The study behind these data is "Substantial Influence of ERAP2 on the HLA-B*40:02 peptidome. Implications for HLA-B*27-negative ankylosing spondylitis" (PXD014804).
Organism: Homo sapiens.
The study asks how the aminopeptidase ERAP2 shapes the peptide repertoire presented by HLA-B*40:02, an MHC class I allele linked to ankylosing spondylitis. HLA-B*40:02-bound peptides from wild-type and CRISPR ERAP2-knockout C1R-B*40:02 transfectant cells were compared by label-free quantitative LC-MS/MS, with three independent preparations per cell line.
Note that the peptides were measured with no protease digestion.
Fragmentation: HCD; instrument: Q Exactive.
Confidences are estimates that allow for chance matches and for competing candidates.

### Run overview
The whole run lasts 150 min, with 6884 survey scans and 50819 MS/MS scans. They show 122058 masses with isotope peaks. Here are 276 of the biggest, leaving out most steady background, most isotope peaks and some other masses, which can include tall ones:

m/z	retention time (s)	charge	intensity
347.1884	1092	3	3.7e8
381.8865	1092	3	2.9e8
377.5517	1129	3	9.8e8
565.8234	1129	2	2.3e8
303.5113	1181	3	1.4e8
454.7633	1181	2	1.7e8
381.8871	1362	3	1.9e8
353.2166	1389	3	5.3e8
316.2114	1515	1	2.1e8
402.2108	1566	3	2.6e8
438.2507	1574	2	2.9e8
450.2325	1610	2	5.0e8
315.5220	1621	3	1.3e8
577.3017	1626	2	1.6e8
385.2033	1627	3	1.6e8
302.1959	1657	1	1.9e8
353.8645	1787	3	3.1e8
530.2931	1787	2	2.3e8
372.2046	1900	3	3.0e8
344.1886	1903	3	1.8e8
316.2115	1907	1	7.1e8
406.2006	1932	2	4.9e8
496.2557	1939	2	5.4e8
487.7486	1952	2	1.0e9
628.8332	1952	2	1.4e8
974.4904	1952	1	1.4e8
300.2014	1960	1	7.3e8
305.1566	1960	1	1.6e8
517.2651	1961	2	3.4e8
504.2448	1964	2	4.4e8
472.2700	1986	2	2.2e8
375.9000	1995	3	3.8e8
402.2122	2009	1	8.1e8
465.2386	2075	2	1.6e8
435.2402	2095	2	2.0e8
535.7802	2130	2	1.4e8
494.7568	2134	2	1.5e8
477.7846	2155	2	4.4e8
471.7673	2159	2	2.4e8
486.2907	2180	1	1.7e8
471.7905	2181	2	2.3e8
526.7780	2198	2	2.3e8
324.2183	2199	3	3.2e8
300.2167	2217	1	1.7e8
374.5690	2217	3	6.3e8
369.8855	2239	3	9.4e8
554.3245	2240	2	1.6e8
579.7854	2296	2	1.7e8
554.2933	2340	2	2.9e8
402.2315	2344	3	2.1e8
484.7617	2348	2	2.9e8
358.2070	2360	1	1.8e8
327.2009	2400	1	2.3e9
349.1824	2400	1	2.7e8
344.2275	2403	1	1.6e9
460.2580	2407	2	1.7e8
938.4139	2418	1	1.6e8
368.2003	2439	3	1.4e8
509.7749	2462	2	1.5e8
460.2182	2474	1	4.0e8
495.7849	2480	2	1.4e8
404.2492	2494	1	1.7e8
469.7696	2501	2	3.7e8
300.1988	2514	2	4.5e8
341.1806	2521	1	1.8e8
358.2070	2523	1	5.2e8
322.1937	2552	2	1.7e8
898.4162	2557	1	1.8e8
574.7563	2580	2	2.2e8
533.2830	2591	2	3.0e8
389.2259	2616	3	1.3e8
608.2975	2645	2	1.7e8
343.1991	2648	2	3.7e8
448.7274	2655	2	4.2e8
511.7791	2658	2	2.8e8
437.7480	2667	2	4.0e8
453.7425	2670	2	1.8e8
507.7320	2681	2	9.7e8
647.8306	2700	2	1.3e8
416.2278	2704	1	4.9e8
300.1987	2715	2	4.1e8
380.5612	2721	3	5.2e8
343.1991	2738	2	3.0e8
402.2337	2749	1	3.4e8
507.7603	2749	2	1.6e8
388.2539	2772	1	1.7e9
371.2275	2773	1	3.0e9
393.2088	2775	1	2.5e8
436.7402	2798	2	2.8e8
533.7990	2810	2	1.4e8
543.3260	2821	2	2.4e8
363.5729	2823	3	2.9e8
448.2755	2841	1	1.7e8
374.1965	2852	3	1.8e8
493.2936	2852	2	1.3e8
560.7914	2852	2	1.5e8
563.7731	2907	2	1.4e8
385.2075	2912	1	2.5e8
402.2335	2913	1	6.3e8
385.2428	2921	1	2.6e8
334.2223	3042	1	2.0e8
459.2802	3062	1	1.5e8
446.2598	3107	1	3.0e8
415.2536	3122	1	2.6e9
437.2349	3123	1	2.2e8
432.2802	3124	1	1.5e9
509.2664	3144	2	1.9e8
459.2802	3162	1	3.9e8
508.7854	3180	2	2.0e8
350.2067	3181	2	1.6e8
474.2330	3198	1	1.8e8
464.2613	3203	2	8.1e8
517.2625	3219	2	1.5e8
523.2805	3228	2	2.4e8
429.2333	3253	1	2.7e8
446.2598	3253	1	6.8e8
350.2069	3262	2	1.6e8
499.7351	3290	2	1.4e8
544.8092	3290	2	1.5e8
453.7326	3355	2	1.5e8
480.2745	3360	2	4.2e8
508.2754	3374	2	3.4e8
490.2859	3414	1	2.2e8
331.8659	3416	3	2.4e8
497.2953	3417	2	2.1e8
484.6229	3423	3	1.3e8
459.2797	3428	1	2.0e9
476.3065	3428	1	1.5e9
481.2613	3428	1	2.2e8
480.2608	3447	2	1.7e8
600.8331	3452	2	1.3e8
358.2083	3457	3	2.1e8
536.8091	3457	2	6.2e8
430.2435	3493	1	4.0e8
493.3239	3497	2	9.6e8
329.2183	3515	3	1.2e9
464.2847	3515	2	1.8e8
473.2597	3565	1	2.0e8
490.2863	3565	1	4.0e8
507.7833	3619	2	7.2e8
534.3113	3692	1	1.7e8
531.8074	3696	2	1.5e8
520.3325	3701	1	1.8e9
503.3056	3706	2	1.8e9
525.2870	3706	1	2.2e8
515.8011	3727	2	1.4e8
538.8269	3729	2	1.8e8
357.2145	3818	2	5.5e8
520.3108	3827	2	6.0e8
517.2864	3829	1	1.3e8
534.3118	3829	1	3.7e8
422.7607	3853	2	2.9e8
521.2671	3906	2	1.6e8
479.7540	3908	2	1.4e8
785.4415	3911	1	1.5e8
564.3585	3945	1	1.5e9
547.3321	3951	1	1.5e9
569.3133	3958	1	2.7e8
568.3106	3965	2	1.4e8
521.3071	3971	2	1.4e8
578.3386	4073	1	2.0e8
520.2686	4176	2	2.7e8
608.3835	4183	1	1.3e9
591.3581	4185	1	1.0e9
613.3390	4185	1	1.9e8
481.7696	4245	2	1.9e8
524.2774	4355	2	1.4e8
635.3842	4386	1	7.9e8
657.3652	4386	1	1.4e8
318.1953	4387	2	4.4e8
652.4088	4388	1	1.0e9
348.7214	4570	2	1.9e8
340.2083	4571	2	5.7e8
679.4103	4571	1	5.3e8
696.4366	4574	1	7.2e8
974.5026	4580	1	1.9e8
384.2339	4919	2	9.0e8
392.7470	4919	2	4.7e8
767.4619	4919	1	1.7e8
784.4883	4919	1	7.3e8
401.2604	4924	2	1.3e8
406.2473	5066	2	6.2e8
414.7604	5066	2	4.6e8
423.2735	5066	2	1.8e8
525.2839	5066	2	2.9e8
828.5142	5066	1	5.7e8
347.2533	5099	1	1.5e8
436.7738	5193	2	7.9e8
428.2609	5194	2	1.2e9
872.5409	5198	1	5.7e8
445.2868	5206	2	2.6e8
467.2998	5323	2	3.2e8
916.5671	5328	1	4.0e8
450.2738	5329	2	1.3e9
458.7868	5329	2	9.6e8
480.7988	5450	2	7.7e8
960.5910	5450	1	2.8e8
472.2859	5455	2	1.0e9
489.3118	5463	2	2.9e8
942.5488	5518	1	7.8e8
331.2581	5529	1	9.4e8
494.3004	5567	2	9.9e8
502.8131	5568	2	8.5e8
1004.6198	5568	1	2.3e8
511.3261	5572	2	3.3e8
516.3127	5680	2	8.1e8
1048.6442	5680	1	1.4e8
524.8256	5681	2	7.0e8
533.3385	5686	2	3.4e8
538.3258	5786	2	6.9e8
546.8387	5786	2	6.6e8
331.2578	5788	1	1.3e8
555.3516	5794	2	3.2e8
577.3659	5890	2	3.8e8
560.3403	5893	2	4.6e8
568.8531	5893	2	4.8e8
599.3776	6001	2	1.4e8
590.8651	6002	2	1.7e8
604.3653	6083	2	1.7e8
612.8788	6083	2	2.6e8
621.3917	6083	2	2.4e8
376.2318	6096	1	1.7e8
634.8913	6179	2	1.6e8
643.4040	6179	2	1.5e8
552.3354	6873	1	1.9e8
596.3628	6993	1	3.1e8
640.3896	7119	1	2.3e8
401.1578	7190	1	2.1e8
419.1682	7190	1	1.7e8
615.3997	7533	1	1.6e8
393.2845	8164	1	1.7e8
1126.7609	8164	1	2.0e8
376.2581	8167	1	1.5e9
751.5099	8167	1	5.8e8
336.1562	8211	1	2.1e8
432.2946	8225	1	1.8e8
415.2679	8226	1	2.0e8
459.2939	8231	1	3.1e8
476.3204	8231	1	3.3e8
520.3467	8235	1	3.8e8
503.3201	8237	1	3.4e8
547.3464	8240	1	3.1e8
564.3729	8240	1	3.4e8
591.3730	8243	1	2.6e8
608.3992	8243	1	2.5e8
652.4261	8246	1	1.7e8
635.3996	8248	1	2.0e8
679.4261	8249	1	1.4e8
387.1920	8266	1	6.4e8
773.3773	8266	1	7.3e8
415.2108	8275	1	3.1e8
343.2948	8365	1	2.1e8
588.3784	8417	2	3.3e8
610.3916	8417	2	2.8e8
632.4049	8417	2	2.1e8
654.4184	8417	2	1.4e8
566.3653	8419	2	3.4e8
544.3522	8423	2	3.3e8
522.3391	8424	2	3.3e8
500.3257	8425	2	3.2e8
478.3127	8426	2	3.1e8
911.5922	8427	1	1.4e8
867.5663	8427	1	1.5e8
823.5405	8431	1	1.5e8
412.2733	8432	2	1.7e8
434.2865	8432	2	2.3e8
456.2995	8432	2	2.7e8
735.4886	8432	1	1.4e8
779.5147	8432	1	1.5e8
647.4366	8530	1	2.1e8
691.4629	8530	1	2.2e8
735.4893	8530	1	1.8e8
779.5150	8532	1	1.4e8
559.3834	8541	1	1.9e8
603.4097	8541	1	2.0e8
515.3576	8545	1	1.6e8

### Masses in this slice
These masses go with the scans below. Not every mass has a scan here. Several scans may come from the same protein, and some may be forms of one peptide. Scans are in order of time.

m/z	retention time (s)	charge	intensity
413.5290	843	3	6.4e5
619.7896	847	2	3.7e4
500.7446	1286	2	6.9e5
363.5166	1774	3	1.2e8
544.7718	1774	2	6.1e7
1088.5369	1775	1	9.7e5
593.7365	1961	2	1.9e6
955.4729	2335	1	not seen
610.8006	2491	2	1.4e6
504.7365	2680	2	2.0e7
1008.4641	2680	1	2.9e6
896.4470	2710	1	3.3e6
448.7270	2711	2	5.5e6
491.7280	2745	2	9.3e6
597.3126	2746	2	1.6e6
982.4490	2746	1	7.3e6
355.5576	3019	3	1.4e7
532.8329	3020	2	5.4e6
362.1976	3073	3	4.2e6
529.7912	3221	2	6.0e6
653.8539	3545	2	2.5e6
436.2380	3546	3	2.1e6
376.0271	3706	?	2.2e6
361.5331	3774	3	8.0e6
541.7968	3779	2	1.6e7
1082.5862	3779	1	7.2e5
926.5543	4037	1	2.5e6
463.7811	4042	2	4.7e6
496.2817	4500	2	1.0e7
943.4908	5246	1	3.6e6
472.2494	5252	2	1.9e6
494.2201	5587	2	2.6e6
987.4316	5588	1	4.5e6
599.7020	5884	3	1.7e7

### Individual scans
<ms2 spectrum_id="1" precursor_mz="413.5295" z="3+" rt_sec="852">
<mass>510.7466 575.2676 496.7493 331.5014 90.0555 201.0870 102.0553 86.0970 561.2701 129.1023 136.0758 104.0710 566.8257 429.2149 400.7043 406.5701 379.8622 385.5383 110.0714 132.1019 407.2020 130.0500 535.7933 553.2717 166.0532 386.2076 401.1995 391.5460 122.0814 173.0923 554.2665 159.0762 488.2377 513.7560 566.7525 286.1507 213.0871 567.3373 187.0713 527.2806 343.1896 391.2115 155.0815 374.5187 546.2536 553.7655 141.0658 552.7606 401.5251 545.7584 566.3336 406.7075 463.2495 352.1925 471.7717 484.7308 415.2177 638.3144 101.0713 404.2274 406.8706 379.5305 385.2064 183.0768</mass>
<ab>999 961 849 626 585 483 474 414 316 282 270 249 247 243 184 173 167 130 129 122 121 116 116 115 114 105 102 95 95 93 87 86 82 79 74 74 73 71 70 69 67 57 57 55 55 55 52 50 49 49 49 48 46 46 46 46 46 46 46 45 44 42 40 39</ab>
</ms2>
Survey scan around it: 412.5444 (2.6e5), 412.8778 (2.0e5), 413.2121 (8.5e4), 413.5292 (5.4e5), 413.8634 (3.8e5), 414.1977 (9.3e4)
Best match: REKRDDGYEA - high, 95%
From: U4/U6.U5 tri-snRNP-associated protein 1 (SART1, O43290)
Ion assignments: 510.7466 -> b8++ | 575.2676 -> b9++ | 90.0555 -> y1 | 201.0870 -> y2-H2O | 102.0553 -> imm(E) | 136.0758 -> imm(Y) | 429.2149 -> b7++ | 400.7043 -> b6++ | 566.7525 -> b9-NH3++ | 286.1507 -> b2 | 343.1896 -> b5++

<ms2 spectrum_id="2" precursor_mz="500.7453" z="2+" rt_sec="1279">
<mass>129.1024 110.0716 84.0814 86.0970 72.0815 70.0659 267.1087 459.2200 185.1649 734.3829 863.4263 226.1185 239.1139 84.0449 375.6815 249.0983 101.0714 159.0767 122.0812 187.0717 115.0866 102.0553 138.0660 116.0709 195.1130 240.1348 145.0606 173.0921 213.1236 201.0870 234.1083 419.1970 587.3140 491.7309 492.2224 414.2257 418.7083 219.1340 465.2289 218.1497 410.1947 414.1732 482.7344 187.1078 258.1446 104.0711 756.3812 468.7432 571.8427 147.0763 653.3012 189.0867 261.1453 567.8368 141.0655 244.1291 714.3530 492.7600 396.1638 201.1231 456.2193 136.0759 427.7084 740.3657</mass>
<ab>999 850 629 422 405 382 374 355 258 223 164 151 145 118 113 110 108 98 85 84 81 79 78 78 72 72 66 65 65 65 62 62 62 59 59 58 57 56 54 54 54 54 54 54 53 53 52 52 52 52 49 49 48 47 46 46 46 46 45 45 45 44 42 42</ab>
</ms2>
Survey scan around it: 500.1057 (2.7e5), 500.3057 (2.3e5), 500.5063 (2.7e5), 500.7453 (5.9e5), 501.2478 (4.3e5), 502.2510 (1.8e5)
Best match: HEFKPQSGA - very high, 99%
From: Mitotic checkpoint serine/threonine-protein kinase BUB1 (BUB1, O43683)
Ion assignments: 110.0716 -> imm(H) | 84.0814 -> imm(K-NH3) | 70.0659 -> imm(P) | 267.1087 -> b2 | 459.2200 -> y5 | 734.3829 -> y7 | 863.4263 -> y8 | 239.1139 -> a2 | 84.0449 -> imm(E-H2O) | 375.6815 -> b6-NH3++ | 249.0983 -> b2-H2O | 101.0714 -> imm(Q) | 102.0553 -> imm(E) | 234.1083 -> y3 | 419.1970 -> b7-NH3++ | 587.3140 -> y6 | 418.7083 -> b7-H2O++ | 414.1732 -> b3 | 147.0763 -> y2 | 396.1638 -> b3-H2O | 456.2193 -> b8++ | 427.7084 -> b7++

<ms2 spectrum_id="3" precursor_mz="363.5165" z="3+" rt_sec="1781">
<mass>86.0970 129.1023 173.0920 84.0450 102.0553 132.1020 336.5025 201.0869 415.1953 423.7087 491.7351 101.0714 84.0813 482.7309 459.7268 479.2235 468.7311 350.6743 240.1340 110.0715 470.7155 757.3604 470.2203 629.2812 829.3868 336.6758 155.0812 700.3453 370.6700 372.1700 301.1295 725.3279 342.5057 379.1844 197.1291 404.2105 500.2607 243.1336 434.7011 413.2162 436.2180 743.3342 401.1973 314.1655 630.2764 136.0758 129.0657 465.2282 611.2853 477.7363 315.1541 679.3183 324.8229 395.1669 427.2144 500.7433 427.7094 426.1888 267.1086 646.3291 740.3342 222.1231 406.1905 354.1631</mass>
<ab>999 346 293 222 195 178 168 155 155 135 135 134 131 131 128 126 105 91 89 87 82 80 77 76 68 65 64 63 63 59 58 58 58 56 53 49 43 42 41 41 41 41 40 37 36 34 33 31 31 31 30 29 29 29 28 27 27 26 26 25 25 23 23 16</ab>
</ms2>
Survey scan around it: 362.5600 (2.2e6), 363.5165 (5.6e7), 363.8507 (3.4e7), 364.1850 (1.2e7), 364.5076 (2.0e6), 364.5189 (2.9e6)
Best match: AEKAYHEQL - high, 90%
From: Tubulin alpha-4A chain (TUBA4A, P68366) (or a close relative)
Ion assignments: 86.0970 -> imm(L/I) | 173.0920 -> a2 | 84.0450 -> imm(E-H2O) | 102.0553 -> imm(E) | 132.1020 -> y1 | 201.0869 -> b2 | 415.1953 -> b7++ | 101.0714 -> imm(Q) | 84.0813 -> imm(K-NH3) | 479.2235 -> b8++ | 350.6743 -> b6++ | 110.0715 -> imm(H) | 470.7155 -> b8-NH3++ | 470.2203 -> b8-H2O++ | 829.3868 -> b7 | 700.3453 -> b6 | 301.1295 -> int YH | 500.2607 -> int KAYH | 243.1336 -> y2-NH3 | 436.2180 -> y7-NH3++ | 743.3342 -> y6-NH3 | 136.0758 -> imm(Y) | 395.1669 -> int HEQ | 500.7433 -> y8-NH3++ | 267.1086 -> int HE | 406.1905 -> b7-H2O++

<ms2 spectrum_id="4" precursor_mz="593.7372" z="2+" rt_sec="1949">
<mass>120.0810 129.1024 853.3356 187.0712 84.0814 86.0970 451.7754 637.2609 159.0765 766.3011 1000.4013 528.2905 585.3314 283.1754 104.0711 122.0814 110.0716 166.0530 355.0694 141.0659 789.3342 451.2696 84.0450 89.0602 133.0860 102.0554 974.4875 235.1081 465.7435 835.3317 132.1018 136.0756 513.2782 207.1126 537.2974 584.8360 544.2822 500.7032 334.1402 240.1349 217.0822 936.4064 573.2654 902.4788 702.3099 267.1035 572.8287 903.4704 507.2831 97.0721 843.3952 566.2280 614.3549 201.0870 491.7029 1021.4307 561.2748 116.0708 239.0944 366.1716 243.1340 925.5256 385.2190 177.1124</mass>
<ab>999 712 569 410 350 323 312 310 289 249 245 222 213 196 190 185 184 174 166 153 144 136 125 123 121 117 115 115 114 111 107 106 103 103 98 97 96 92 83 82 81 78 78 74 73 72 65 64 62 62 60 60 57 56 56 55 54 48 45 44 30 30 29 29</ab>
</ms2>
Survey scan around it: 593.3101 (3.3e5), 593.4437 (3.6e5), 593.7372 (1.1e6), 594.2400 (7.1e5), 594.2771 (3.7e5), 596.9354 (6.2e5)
Best match: GEFSEAREDM(ox) - very high, 99%
From: Tubulin alpha-4A chain (TUBA4A, P68366) (or a close relative)
Ion assignments: 120.0810 -> imm(F) | 853.3356 -> y7 | 187.0712 -> b2 | 637.2609 -> y5 | 159.0765 -> a2 | 766.3011 -> y6 | 1000.4013 -> y8 | 166.0530 -> y1 | 789.3342 -> y7-CH4SO | 84.0450 -> imm(E-H2O) | 102.0554 -> imm(E) | 835.3317 -> y7-H2O | 500.7032 -> y8++ | 334.1402 -> b3 | 217.0822 -> y2-CH4SO | 936.4064 -> y8-CH4SO | 573.2654 -> y5-CH4SO | 702.3099 -> y6-CH4SO | 566.2280 -> y4 | 491.7029 -> y8-H2O++ | 1021.4307 -> b9

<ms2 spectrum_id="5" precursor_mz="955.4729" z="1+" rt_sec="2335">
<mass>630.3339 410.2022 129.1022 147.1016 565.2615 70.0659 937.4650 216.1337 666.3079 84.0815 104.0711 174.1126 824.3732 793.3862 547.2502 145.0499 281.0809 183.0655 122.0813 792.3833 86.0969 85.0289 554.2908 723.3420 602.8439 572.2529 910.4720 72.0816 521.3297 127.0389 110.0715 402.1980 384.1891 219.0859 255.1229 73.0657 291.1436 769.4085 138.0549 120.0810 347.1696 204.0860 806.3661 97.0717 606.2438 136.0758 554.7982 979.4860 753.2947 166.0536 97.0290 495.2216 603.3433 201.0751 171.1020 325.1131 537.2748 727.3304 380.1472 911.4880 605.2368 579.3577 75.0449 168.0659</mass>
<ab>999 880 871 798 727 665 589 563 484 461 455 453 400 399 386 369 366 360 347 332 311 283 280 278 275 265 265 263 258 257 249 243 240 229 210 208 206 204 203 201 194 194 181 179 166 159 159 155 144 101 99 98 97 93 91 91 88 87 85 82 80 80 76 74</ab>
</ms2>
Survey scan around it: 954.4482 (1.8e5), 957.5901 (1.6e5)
Best match: GESKYTGTL - very high, 99%
From: Mitochondrial carnitine/acylcarnitine carrier protein (SLC25A20, O43772)
Ion assignments: 565.2615 -> b5 | 937.4650 -> precursor-H2O | 666.3079 -> b6 | 84.0815 -> imm(K-NH3) | 824.3732 -> b8 | 547.2502 -> b5-H2O | 86.0969 -> imm(L/I) | 402.1980 -> b4 | 384.1891 -> b4-H2O | 769.4085 -> y7 | 806.3661 -> b8-H2O | 136.0758 -> imm(Y)

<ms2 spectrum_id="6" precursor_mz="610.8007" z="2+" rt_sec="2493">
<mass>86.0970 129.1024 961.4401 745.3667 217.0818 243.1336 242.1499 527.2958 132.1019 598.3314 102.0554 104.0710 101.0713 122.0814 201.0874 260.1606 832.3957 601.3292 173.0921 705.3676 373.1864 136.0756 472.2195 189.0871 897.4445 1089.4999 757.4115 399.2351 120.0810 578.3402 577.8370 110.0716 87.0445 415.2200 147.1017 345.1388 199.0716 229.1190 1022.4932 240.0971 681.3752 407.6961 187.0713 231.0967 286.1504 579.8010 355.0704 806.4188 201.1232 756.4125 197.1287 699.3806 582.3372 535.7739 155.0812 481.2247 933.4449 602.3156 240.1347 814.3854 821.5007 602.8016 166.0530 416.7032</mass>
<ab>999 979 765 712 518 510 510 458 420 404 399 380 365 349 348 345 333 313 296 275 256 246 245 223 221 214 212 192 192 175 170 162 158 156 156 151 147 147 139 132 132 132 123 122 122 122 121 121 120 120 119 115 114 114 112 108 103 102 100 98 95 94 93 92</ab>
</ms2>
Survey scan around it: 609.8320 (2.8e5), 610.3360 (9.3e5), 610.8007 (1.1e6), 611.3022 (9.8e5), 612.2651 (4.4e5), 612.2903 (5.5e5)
Best match: RELQAM(ox)SEQL - very high, 99%
From: Ran-binding protein 9 (RANBP9, Q96S59)
Ion assignments: 86.0970 -> imm(L/I) | 961.4401 -> b8 | 745.3667 -> b6 | 243.1336 -> y2-NH3 | 242.1499 -> y2-H2O | 527.2958 -> b4 | 132.1019 -> y1 | 598.3314 -> b5 | 102.0554 -> imm(E) | 101.0713 -> imm(Q) | 260.1606 -> y2 | 832.3957 -> b7 | 373.1864 -> b6++ | 472.2195 -> b8-H2O++ | 897.4445 -> b8-CH4SO | 1089.4999 -> b9 | 399.2351 -> b3 | 345.1388 -> int SEQ | 407.6961 -> b7-H2O++ | 286.1504 -> b2 | 481.2247 -> b8++ | 933.4449 -> a8 | 814.3854 -> b7-H2O | 416.7032 -> b7++

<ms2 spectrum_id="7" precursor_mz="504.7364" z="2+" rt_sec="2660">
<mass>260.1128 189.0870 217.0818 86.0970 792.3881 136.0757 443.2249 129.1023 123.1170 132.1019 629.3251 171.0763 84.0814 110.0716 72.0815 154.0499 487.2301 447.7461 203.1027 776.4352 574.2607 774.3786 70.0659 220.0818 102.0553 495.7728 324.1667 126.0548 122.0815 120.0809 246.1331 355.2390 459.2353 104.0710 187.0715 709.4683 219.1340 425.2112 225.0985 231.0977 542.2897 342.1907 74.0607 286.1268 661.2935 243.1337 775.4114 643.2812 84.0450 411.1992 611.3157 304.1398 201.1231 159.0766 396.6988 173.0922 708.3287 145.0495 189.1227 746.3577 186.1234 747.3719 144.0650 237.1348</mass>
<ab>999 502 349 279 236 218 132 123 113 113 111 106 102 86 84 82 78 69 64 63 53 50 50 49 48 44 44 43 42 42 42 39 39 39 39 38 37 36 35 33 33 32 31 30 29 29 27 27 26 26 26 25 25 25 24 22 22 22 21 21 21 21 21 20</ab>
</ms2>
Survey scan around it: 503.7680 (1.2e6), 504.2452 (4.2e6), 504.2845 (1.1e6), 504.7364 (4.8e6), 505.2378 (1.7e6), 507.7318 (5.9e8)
Best match: SEYSVHSSL - very high, 99%
From: Mitotic checkpoint serine/threonine-protein kinase BUB1 (BUB1, O43683)
Ion assignments: 189.0870 -> a2 | 217.0818 -> b2 | 86.0970 -> imm(L/I) | 792.3881 -> y7 | 136.0757 -> imm(Y) | 443.2249 -> y4 | 132.1019 -> y1 | 629.3251 -> y6 | 110.0716 -> imm(H) | 72.0815 -> imm(V) | 487.2301 -> int YSVH | 774.3786 -> y7-H2O | 102.0553 -> imm(E) | 324.1667 -> int SVH | 219.1340 -> y2 | 425.2112 -> y4-H2O | 225.0985 -> int HS | 542.2897 -> y5 | 84.0450 -> imm(E-H2O) | 411.1992 -> int SVHS | 611.3157 -> y6-H2O | 201.1231 -> y2-H2O | 396.6988 -> y7++ | 237.1348 -> int VH

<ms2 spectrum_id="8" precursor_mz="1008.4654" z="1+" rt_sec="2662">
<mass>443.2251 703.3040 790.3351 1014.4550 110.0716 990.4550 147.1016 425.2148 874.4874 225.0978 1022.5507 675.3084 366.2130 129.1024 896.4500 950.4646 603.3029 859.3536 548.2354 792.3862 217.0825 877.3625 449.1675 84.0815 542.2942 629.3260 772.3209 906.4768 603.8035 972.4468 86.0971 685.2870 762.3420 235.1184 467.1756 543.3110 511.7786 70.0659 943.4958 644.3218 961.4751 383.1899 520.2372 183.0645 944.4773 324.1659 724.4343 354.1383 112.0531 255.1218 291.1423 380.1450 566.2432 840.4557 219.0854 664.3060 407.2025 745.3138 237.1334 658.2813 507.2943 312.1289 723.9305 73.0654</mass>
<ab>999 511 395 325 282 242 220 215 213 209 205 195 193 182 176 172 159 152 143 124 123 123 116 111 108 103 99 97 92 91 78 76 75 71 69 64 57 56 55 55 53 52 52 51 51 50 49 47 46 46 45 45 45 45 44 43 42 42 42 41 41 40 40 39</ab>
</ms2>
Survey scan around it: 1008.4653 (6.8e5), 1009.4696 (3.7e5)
The same neutral mass as scan 7, at another charge and at about the same time. The peaks in common include scan 7's b2, y4, y5, y6 and y7.
Best match: SEYSVHSSL - very high, 99%
From: Mitotic checkpoint serine/threonine-protein kinase BUB1 (BUB1, O43683)
Ion assignments: 443.2251 -> y4 | 703.3040 -> b6 | 790.3351 -> b7 | 110.0716 -> imm(H) | 990.4550 -> precursor-H2O | 425.2148 -> y4-H2O | 225.0978 -> int HS | 675.3084 -> a6 | 859.3536 -> b8-H2O | 548.2354 -> b5-H2O | 792.3862 -> y7 | 217.0825 -> b2 | 877.3625 -> b8 | 449.1675 -> b4-H2O | 542.2942 -> y5 | 629.3260 -> y6 | 772.3209 -> b7-H2O | 86.0971 -> imm(L/I) | 685.2870 -> b6-H2O | 762.3420 -> a7 | 467.1756 -> b4 | 324.1659 -> int SVH | 380.1450 -> b3 | 566.2432 -> b5 | 237.1334 -> int VH | 312.1289 -> int HSS

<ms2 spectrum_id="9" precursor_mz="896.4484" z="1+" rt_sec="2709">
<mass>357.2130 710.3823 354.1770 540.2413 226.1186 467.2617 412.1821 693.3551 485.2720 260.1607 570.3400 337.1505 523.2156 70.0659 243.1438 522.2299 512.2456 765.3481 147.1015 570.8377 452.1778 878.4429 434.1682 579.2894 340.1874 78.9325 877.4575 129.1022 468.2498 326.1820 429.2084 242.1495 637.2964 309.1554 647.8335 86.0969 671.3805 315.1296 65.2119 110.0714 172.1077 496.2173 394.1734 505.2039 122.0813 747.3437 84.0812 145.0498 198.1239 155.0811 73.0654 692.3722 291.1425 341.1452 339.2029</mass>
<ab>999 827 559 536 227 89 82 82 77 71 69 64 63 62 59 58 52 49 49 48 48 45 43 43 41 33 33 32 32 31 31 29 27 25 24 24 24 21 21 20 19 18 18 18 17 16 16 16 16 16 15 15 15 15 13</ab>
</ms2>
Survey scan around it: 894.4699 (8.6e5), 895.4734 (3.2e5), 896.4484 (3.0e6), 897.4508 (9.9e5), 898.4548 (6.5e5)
Best match: GEPGAQPQL - very high, 99%
From: Aladin (AAAS, Q9NRG9)
Ion assignments: 357.2130 -> y3 | 710.3823 -> y7 | 354.1770 -> int QPQ | 540.2413 -> b6 | 226.1186 -> int QP | 467.2617 -> y4-H2O | 412.1821 -> b5 | 693.3551 -> y7-NH3 | 485.2720 -> y4 | 260.1607 -> y2 | 523.2156 -> b6-NH3 | 70.0659 -> imm(P) | 522.2299 -> b6-H2O | 512.2456 -> a6 | 765.3481 -> b8 | 878.4429 -> precursor-H2O | 579.2894 -> int PGAQPQ | 468.2498 -> y4-NH3 | 242.1495 -> y2-H2O | 637.2964 -> b7 | 86.0969 -> imm(L/I) | 394.1734 -> b5-H2O | 747.3437 -> b8-H2O | 198.1239 -> int QP-CO | 155.0811 -> int PG | 341.1452 -> b4 | 339.2029 -> y3-H2O

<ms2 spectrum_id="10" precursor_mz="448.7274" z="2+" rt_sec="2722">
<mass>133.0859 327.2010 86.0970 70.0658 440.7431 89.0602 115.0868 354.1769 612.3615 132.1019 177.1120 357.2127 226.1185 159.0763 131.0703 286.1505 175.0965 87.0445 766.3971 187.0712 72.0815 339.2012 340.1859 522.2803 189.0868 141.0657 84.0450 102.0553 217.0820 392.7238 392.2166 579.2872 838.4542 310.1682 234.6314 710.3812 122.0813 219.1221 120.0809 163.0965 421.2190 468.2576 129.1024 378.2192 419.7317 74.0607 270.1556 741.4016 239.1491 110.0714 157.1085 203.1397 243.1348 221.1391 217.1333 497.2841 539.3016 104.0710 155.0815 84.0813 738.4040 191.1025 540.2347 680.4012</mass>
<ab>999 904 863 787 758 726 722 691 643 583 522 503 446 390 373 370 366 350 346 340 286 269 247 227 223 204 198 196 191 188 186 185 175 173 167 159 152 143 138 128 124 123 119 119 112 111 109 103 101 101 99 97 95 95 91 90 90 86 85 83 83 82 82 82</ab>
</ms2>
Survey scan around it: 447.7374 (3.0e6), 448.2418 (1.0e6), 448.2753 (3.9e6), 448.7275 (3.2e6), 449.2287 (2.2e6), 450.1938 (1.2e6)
The same neutral mass as scan 9, in a different charge state and at about the same time. Shared peaks include that scan's b6, y3 and y7.
Best match: GEPGAQPQL - moderate, 70%
From: Aladin (AAAS, Q9NRG9), if the peptide is right
Ion assignments: 86.0970 -> imm(L/I) | 70.0658 -> imm(P) | 354.1769 -> int QPQ | 132.1019 -> y1 | 357.2127 -> y3 | 226.1185 -> int PGA | 159.0763 -> a2 | 187.0712 -> b2 | 339.2012 -> y3-H2O | 340.1859 -> y3-NH3 | 84.0450 -> imm(E-H2O) | 102.0553 -> imm(E) | 579.2872 -> int PGAQPQ | 710.3812 -> y7 | 243.1348 -> y2-NH3 | 540.2347 -> b6

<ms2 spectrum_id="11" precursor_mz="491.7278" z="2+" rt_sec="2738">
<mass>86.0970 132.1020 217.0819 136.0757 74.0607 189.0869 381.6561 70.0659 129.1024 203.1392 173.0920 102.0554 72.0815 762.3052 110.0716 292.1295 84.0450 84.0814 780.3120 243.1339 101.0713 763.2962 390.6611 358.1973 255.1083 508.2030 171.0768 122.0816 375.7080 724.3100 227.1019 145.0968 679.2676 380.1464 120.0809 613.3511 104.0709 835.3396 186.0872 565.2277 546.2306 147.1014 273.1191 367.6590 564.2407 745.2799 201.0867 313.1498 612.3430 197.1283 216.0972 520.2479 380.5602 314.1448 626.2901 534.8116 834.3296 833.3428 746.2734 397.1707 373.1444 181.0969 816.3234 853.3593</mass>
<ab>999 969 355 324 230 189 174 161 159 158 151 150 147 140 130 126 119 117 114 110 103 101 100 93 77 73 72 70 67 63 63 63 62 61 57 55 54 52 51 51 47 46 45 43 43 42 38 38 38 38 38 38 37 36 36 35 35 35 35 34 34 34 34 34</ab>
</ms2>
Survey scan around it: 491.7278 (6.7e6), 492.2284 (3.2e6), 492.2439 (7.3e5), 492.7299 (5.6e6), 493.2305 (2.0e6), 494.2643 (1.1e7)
Best match: TDYQGNTAL - very high, 99%
From: Ankyrin repeat domain-containing protein 46 (ANKRD46, Q86W74)
Ion assignments: 86.0970 -> imm(L/I) | 132.1020 -> y1 | 217.0819 -> b2 | 136.0757 -> imm(Y) | 74.0607 -> a1 | 189.0869 -> a2 | 203.1392 -> y2 | 173.0920 -> int TA | 762.3052 -> b7-H2O | 292.1295 -> int YQ | 84.0450 -> imm(Q-NH3) | 780.3120 -> b7 | 101.0713 -> imm(Q) | 763.2962 -> b7-NH3 | 255.1083 -> int GNT-H2O | 508.2030 -> b4 | 145.0968 -> int TA-CO | 679.2676 -> b6 | 380.1464 -> b3 | 186.0872 -> int QG | 565.2277 -> b5 | 273.1191 -> int GNT | 216.0972 -> int NT | 834.3296 -> b8-NH3 | 833.3428 -> b8-H2O

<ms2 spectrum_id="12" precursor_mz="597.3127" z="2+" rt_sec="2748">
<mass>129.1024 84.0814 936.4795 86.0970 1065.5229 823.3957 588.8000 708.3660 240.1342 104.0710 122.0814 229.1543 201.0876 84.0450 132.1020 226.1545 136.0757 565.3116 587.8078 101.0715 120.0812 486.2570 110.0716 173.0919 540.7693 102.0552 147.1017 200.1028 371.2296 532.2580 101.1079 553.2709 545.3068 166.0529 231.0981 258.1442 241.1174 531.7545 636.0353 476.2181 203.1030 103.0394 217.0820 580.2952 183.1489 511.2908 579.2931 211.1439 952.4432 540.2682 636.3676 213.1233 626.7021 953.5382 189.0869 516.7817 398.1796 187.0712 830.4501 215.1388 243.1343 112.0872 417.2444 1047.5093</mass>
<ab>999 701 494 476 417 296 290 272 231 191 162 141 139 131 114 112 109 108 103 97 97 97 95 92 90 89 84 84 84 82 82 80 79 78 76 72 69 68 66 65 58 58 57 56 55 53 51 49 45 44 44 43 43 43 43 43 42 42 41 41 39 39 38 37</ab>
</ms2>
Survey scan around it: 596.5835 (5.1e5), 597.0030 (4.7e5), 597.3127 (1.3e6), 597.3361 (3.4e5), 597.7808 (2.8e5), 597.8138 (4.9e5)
Best match: KEIDYQREL - very high, 99%
From: U3 small nucleolar RNA-associated protein 15 homolog (UTP15, Q8TED0)
Ion assignments: 84.0814 -> imm(K-NH3) | 936.4795 -> y7 | 86.0970 -> imm(L/I) | 1065.5229 -> y8 | 823.3957 -> y6 | 588.8000 -> precursor-NH3++ | 708.3660 -> y5 | 240.1342 -> b2-H2O | 84.0450 -> imm(E-H2O) | 132.1020 -> y1 | 136.0757 -> imm(Y) | 101.0715 -> imm(Q) | 486.2570 -> b4 | 102.0552 -> imm(E) | 371.2296 -> b3 | 101.1079 -> a1 | 545.3068 -> y4 | 258.1442 -> b2 | 241.1174 -> b2-NH3 | 243.1343 -> y2-H2O | 112.0872 -> imm(R-NH3) | 417.2444 -> y3 | 1047.5093 -> y8-H2O

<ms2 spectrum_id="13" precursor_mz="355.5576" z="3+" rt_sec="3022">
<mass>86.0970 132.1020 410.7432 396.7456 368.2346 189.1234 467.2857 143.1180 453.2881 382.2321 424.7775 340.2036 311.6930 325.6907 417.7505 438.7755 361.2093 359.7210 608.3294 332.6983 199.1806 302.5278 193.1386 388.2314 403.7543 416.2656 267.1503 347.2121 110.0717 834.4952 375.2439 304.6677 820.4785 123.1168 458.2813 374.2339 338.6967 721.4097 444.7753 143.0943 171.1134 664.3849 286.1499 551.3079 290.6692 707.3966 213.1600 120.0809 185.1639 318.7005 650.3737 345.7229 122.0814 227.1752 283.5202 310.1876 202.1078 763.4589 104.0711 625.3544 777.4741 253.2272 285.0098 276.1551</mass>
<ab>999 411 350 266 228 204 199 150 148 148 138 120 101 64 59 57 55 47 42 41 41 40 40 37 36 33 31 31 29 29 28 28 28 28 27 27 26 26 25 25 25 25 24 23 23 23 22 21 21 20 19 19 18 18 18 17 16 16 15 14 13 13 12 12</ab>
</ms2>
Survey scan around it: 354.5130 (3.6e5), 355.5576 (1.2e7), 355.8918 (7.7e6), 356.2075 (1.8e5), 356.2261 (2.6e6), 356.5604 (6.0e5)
Best match: REKHVLLGL - very high, 99%
From: FERM domain-containing protein 8 (FRMD8, Q9BZ67) (or a close relative)
Ion assignments: 86.0970 -> imm(L/I) | 132.1020 -> y1 | 189.1234 -> y2 | 467.2857 -> b8++ | 382.2321 -> b6++ | 325.6907 -> b5++ | 438.7755 -> b7++ | 199.1806 -> int LL-CO | 267.1503 -> b4-H2O++ | 110.0717 -> imm(H) | 458.2813 -> b8-H2O++ | 171.1134 -> y2-H2O | 286.1499 -> b2 | 551.3079 -> b4 | 213.1600 -> int VL | 185.1639 -> int VL-CO | 650.3737 -> b5 | 227.1752 -> int LL | 763.4589 -> b6 | 276.1551 -> b4++

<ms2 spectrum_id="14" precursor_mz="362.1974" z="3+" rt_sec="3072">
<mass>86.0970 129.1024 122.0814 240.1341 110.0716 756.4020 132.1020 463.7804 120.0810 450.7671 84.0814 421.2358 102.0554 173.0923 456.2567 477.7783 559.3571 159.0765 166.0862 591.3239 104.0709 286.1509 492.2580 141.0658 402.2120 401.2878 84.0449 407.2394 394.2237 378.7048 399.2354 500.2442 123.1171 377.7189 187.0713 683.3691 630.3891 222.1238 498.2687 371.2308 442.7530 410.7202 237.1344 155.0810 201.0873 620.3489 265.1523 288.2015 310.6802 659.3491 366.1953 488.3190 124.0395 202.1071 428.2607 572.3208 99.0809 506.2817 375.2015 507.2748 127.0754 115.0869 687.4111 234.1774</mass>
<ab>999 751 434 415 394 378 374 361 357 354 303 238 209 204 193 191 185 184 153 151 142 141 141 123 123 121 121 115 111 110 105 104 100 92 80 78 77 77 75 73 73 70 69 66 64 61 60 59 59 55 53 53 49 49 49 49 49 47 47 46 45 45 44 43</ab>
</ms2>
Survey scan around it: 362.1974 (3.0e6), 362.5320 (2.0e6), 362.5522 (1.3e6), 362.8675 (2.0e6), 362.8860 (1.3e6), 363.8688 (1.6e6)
Best match: AEKPSGIHVF - very high, 99%
From: DBH-like monooxygenase protein 1 (MOXD1, Q6UVY6)
Ion assignments: 86.0970 -> imm(L/I) | 110.0716 -> imm(H) | 756.4020 -> y7 | 120.0810 -> imm(F) | 84.0814 -> imm(K-NH3) | 102.0554 -> imm(E) | 173.0923 -> a2 | 166.0862 -> y1 | 591.3239 -> int PSGIHV | 492.2580 -> int PSGIH | 402.2120 -> y3 | 84.0449 -> imm(E-H2O) | 407.2394 -> int GIHV | 378.7048 -> y7++ | 683.3691 -> b7 | 498.2687 -> y9-H2O++ | 442.7530 -> y8++ | 410.7202 -> b8++ | 201.0873 -> b2 | 265.1523 -> y2 | 659.3491 -> y6 | 572.3208 -> y5 | 507.2748 -> y9++

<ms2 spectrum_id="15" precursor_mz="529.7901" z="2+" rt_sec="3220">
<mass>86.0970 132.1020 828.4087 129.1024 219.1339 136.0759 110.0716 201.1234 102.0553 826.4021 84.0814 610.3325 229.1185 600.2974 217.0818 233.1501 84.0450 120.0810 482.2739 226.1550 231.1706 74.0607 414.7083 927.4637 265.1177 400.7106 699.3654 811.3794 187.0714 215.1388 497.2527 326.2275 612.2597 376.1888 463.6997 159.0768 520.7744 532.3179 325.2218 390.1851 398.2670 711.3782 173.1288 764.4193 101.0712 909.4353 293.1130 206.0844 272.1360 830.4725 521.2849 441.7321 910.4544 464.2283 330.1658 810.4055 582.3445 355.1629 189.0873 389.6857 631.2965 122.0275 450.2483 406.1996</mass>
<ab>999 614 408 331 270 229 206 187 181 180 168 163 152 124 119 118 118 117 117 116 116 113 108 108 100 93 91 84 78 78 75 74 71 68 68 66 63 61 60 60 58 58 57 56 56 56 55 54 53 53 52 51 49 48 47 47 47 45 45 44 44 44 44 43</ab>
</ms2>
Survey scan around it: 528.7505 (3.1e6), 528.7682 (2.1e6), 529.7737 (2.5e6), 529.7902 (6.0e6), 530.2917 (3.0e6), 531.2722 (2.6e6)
Best match: VEKIDNEVL - very high, 98%
From: Protein mono-ADP-ribosyltransferase PARP9 (PARP9, Q8IXQ6)
Ion assignments: 86.0970 -> imm(L/I) | 132.1020 -> y1 | 828.4087 -> b7 | 201.1234 -> a2 | 102.0553 -> imm(E) | 84.0814 -> imm(K-NH3) | 229.1185 -> b2 | 84.0450 -> imm(E-H2O) | 231.1706 -> y2 | 414.7083 -> b7++ | 699.3654 -> b6 | 811.3794 -> b7-NH3 | 910.4544 -> b8-NH3 | 810.4055 -> b7-H2O | 406.1996 -> b7-NH3++

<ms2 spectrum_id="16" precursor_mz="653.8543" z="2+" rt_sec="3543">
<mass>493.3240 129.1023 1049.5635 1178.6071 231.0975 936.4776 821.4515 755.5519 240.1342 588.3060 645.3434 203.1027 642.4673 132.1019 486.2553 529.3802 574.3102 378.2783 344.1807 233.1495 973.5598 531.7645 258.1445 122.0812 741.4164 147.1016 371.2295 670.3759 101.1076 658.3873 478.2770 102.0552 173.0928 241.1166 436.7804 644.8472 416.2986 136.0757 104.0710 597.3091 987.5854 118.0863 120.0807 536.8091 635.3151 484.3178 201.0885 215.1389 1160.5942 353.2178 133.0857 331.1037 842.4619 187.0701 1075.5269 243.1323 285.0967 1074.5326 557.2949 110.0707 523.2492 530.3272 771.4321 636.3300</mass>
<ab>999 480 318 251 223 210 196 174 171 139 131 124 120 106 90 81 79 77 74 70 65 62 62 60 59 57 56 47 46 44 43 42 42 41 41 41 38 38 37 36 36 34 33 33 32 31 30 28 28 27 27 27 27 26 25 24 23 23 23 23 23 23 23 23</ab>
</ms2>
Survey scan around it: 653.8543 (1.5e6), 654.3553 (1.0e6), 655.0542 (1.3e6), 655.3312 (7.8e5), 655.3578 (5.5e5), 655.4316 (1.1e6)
Against scan 12, this peptide measures about 113.08 Da heavier. Recurring here: that scan's b2, b3, b4 and y1. Shifted by that mass: scan 12's y3 to 530.3272 (y4 here), y4 to 658.3873 (y5 here), y5 to 821.4515 (y6 here), y6 to 936.4776 (y7 here), y7 to 1049.5635 (y8 here).
Best match: KEIDYQRELL - very high, 99%
From: U3 small nucleolar RNA-associated protein 15 homolog (UTP15, Q8TED0)
Ion assignments: 1049.5635 -> y8 | 1178.6071 -> y9 | 936.4776 -> y7 | 821.4515 -> y6 | 240.1342 -> b2-H2O | 588.3060 -> b9++ | 645.3434 -> precursor-NH3++ | 132.1019 -> y1 | 486.2553 -> b4 | 531.7645 -> b8++ | 258.1445 -> b2 | 371.2295 -> b3 | 101.1076 -> a1 | 658.3873 -> y5 | 102.0552 -> imm(E) | 241.1166 -> b2-NH3 | 644.8472 -> precursor-H2O++ | 136.0757 -> imm(Y) | 1160.5942 -> y9-H2O | 353.2178 -> b3-H2O | 523.2492 -> b8-NH3++ | 530.3272 -> y4

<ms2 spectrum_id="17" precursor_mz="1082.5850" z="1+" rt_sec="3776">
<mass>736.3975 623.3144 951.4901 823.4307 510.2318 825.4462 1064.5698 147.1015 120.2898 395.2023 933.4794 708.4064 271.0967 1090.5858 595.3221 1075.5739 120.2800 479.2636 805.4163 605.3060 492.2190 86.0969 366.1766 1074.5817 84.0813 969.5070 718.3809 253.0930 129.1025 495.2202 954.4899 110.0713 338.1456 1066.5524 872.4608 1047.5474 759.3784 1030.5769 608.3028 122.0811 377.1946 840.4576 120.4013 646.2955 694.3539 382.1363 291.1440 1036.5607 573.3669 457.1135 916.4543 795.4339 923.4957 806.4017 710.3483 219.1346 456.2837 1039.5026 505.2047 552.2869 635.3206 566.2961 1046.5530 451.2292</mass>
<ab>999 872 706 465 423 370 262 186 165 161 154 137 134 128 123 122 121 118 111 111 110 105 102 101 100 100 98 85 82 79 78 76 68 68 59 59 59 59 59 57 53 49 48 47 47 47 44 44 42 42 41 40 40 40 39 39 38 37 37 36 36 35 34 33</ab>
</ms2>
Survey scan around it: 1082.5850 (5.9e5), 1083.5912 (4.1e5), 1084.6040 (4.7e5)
Best match: KEHDILSQL - very high, 99%
From: Protein mono-ADP-ribosyltransferase PARP9 (PARP9, Q8IXQ6)
Ion assignments: 736.3975 -> b6 | 623.3144 -> b5 | 951.4901 -> b8 | 823.4307 -> b7 | 510.2318 -> b4 | 825.4462 -> y7 | 1064.5698 -> precursor-H2O | 395.2023 -> b3 | 933.4794 -> b8-H2O | 708.4064 -> a6 | 595.3221 -> a5 | 479.2636 -> int HDIL | 805.4163 -> b7-H2O | 605.3060 -> b5-H2O | 492.2190 -> b4-H2O | 86.0969 -> imm(L/I) | 366.1766 -> int HDI | 84.0813 -> imm(K-NH3) | 718.3809 -> b6-H2O | 253.0930 -> int HD | 495.2202 -> int EHDI | 954.4899 -> y8 | 110.0713 -> imm(H) | 382.1363 -> int EHD | 795.4339 -> a7 | 923.4957 -> a8 | 806.4017 -> b7-NH3

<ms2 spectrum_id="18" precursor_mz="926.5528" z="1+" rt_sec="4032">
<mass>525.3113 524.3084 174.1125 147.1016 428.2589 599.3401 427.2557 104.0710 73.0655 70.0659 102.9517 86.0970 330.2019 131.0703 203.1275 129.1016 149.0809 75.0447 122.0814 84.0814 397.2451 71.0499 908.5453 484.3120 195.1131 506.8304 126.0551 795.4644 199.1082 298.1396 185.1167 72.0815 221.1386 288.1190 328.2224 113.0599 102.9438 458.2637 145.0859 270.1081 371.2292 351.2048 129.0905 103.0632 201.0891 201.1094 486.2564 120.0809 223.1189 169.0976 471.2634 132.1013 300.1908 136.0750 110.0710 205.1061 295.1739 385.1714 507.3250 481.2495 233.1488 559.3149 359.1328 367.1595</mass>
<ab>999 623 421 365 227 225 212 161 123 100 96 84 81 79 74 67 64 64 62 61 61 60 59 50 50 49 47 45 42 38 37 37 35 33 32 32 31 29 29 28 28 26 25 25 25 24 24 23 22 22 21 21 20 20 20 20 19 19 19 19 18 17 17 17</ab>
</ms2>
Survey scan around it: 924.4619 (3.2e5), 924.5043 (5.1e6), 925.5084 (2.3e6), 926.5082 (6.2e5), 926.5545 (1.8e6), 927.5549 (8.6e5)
Best match: KEIIDPVL - high, 90%
From: Tubulin alpha-4A chain (TUBA4A, P68366)
Ion assignments: 599.3401 -> b5 | 70.0659 -> imm(P) | 86.0970 -> imm(L/I) | 84.0814 -> imm(K-NH3) | 908.5453 -> precursor-H2O | 484.3120 -> b4 | 795.4644 -> b7 | 72.0815 -> imm(V) | 328.2224 -> y3 | 371.2292 -> b3 | 132.1013 -> y1

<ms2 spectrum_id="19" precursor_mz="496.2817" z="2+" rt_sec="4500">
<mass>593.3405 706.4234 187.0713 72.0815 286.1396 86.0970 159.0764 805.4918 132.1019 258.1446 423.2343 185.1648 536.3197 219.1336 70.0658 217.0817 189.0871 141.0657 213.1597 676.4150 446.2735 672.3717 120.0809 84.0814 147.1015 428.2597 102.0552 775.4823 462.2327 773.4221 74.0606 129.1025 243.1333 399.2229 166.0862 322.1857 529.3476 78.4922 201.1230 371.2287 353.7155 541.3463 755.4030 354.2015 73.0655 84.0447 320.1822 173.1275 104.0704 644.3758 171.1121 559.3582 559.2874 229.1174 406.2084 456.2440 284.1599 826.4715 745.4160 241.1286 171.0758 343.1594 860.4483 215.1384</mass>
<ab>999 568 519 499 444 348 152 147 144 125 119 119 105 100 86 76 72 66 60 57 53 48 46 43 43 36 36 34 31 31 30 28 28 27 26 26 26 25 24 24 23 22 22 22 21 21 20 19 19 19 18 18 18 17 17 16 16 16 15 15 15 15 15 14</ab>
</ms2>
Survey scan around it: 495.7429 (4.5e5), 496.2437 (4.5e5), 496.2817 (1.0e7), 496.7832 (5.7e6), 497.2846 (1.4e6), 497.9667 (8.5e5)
Best match: GEVLGITRF - very high, 99%
From: DNA-directed RNA polymerase III subunit RPC1 (POLR3A, O14802)
Ion assignments: 593.3405 -> y5 | 706.4234 -> y6 | 187.0713 -> b2 | 72.0815 -> imm(V) | 286.1396 -> b3 | 86.0970 -> imm(L/I) | 159.0764 -> a2 | 805.4918 -> y7 | 258.1446 -> a3 | 423.2343 -> y3 | 185.1648 -> int VL-CO | 536.3197 -> y4 | 213.1597 -> int VL | 120.0809 -> imm(F) | 428.2597 -> int GITR | 102.0552 -> imm(E) | 74.0606 -> imm(T) | 399.2229 -> b4 | 166.0862 -> y1 | 322.1857 -> y2 | 201.1230 -> int EV-CO | 371.2287 -> a4 | 353.7155 -> y6++ | 84.0447 -> imm(E-H2O) | 171.1121 -> int LG | 229.1174 -> int EV | 406.2084 -> y3-NH3 | 456.2440 -> b5 | 826.4715 -> b8 | 215.1384 -> int IT

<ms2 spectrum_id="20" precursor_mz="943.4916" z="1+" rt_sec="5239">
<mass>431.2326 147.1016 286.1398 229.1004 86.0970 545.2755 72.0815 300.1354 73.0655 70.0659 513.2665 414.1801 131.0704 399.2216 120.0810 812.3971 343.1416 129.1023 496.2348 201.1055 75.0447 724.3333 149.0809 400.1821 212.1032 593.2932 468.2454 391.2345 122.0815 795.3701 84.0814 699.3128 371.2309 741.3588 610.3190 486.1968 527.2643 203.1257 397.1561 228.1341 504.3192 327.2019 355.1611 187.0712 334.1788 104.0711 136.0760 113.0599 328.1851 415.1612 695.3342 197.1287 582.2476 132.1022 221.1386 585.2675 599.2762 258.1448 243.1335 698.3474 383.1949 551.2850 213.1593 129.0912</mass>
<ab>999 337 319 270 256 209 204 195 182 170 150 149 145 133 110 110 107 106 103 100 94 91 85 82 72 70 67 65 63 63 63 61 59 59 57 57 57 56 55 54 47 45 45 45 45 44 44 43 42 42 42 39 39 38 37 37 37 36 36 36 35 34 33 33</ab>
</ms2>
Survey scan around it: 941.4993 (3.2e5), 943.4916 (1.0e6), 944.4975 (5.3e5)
Best match: ADVINPMAL - very high, 99%
From: U4/U6.U5 tri-snRNP-associated protein 1 (SART1, O43290)
Ion assignments: 431.2326 -> y4 | 286.1398 -> b3 | 229.1004 -> int PM | 86.0970 -> imm(L/I) | 545.2755 -> y5 | 72.0815 -> imm(V) | 300.1354 -> int PMA | 70.0659 -> imm(P) | 513.2665 -> b5 | 414.1801 -> int NPMA | 399.2216 -> b4 | 812.3971 -> b8 | 343.1416 -> int NPM | 496.2348 -> b5-NH3 | 201.1055 -> int PM-CO | 724.3333 -> b7-NH3 | 212.1032 -> int NP | 593.2932 -> b6-NH3 | 795.3701 -> b8-NH3 | 371.2309 -> a4 | 741.3588 -> b7 | 610.3190 -> b6 | 228.1341 -> int IN | 327.2019 -> int VIN | 187.0712 -> b2 | 334.1788 -> y3 | 328.1851 -> int DVI | 132.1022 -> y1 | 258.1448 -> a3 | 213.1593 -> int VI

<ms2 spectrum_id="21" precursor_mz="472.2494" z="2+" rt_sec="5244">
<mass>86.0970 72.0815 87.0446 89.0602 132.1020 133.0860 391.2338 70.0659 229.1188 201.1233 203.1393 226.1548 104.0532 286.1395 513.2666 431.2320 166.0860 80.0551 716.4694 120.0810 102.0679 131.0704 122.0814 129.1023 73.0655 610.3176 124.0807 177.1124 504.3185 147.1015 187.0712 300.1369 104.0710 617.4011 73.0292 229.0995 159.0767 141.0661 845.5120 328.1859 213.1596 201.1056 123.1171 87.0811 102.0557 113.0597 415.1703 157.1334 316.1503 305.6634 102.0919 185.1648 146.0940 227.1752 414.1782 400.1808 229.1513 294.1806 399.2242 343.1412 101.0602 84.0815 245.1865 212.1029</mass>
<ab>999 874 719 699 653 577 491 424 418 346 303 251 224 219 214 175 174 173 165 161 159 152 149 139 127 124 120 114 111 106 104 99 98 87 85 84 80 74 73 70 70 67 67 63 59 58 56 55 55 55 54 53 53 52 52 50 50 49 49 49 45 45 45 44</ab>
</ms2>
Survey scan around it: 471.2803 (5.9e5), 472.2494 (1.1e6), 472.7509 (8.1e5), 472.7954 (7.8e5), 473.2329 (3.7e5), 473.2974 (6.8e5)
The same neutral mass as scan 20, in a different charge state and at about the same time. The peaks in common include that scan's b2, b3, b4, b5, b6, y1 and y4.
Best match: ADVINPMAL - very high, 99%
From: U4/U6.U5 tri-snRNP-associated protein 1 (SART1, O43290)
Ion assignments: 86.0970 -> imm(L/I) | 72.0815 -> imm(V) | 132.1020 -> y1 | 70.0659 -> imm(P) | 203.1393 -> y2 | 104.0532 -> imm(M) | 286.1395 -> b3 | 513.2666 -> b5 | 431.2320 -> y4 | 610.3176 -> b6 | 187.0712 -> b2 | 300.1369 -> int PMA | 159.0767 -> a2 | 414.1782 -> int NPMA | 399.2242 -> b4 | 343.1412 -> int NPM
Further peaks fit a co-eluting peptide: VEVLLPKF/2 at m/z 472.79, with 166.0860 -> y1 | 229.1188 -> b2 | 294.1806 -> y2 | 328.1859 -> b3 | 391.2338 -> y3 | 504.3185 -> y4 | 617.4011 -> y5 | 716.4694 -> y6 | 845.5120 -> y7

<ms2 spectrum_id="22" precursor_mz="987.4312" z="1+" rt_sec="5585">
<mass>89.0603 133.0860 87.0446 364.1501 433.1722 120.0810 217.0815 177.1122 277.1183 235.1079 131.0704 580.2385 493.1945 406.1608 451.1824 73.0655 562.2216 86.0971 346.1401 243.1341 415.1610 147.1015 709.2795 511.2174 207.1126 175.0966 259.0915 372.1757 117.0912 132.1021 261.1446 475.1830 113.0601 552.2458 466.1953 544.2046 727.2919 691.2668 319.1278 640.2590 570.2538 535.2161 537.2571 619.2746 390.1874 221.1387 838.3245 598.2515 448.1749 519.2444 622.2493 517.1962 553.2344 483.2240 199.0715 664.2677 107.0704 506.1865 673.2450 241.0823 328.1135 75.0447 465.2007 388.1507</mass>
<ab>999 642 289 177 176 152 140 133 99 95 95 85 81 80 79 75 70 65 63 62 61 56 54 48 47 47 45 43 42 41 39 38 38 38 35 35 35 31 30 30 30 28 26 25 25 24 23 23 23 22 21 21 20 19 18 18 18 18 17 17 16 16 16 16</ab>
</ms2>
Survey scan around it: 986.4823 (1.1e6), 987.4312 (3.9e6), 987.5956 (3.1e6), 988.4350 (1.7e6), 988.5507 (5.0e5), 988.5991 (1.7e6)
Best match: SEFSFEEL - very high, 99%
From: Mitotic checkpoint serine/threonine-protein kinase BUB1 (BUB1, O43683)
Ion assignments: 364.1501 -> b3 | 433.1722 -> b4-H2O | 120.0810 -> imm(F) | 217.0815 -> b2 | 580.2385 -> b5-H2O | 493.1945 -> int SFEE | 406.1608 -> int FEE | 451.1824 -> b4 | 86.0971 -> imm(L/I) | 243.1341 -> y2-H2O | 709.2795 -> b6-H2O | 511.2174 -> int EFSF | 372.1757 -> y3-H2O | 132.1021 -> y1 | 261.1446 -> y2 | 727.2919 -> b6 | 570.2538 -> a5 | 537.2571 -> y4 | 390.1874 -> y3 | 838.3245 -> b7-H2O | 598.2515 -> b5 | 519.2444 -> y4-H2O | 388.1507 -> int FEE-H2O

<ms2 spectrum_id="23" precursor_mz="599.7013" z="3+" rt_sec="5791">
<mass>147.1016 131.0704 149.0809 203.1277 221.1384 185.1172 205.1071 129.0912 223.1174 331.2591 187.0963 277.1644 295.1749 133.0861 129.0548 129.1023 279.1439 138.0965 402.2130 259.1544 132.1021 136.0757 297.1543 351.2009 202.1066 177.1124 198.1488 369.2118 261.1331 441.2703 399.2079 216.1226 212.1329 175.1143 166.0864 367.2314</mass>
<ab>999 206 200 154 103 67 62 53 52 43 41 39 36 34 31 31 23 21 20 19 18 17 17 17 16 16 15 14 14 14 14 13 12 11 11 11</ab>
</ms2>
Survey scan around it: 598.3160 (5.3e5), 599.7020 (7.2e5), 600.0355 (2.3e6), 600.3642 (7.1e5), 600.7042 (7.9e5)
Best match: not identified

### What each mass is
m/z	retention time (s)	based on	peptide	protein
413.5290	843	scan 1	REKRDDGYEA	SART1
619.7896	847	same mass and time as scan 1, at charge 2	REKRDDGYEA	SART1
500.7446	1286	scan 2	HEFKPQSGA	BUB1
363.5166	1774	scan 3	AEKAYHEQL	TUBA4A (or a close relative)
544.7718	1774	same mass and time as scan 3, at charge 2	AEKAYHEQL	TUBA4A (or a close relative)
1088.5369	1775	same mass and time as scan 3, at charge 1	AEKAYHEQL	TUBA4A (or a close relative)
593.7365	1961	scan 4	GEFSEAREDM(ox)	TUBA4A (or a close relative)
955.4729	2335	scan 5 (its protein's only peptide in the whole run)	GESKYTGTL	SLC25A20 (rests on one peptide)
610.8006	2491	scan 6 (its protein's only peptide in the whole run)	RELQAM(ox)SEQL	RANBP9 (rests on one peptide)
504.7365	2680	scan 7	SEYSVHSSL	BUB1
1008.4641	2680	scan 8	SEYSVHSSL	BUB1
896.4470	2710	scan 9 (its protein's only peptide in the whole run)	GEPGAQPQL	AAAS (rests on one peptide)
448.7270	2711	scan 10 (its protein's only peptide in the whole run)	GEPGAQPQL (uncertain)	AAAS, if the peptide is right (rests on one peptide)
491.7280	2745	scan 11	TDYQGNTAL	ANKRD46
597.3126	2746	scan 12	KEIDYQREL	UTP15
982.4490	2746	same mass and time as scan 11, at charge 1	TDYQGNTAL	ANKRD46
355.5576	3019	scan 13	REKHVLLGL	FRMD8 (or a close relative)
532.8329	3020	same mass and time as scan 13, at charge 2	REKHVLLGL	FRMD8 (or a close relative)
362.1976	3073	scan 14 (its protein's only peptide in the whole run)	AEKPSGIHVF	MOXD1 (rests on one peptide)
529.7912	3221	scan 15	VEKIDNEVL	PARP9
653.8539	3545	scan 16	KEIDYQRELL	UTP15
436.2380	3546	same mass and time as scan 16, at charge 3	KEIDYQRELL	UTP15
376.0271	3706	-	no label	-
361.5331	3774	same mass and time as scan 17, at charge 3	KEHDILSQL	PARP9
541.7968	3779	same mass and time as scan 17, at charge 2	KEHDILSQL	PARP9
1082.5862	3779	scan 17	KEHDILSQL	PARP9
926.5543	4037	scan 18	KEIIDPVL	TUBA4A
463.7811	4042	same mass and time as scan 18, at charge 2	KEIIDPVL	TUBA4A
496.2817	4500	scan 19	GEVLGITRF	POLR3A
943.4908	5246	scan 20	ADVINPMAL	SART1
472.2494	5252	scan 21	ADVINPMAL	SART1
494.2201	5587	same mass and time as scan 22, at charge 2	SEFSFEEL	BUB1
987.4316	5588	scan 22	SEFSFEEL	BUB1
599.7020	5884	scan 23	no label	-

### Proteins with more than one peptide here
- Scans 1, 20 and 21: 2 peptides of U4/U6.U5 tri-snRNP-associated protein 1 (SART1, O43290). These scans cover residues 95-104 and 153-161 of its 800 residues.
- Scans 2, 7, 8 and 22: 3 peptides of Mitotic checkpoint serine/threonine-protein kinase BUB1 (BUB1, O43683). These scans cover residues 217-225, 247-254 and 413-421 of its 1085 residues.
- Scans 3, 4 and 18: 3 peptides of Tubulin alpha-4A chain (TUBA4A, P68366). These scans cover residues 112-119, 278-286 and 416-425 of its 448 residues. 2 of the peptides could also come from a close relative.
- Scans 12 and 16: 2 peptides of U3 small nucleolar RNA-associated protein 15 homolog (UTP15, Q8TED0). These scans cover residues 472-481 of its 518 residues.
- Scans 15 and 17: 2 peptides of Protein mono-ADP-ribosyltransferase PARP9 (PARP9, Q8IXQ6). These scans cover residues 557-565 and 671-679 of its 854 residues.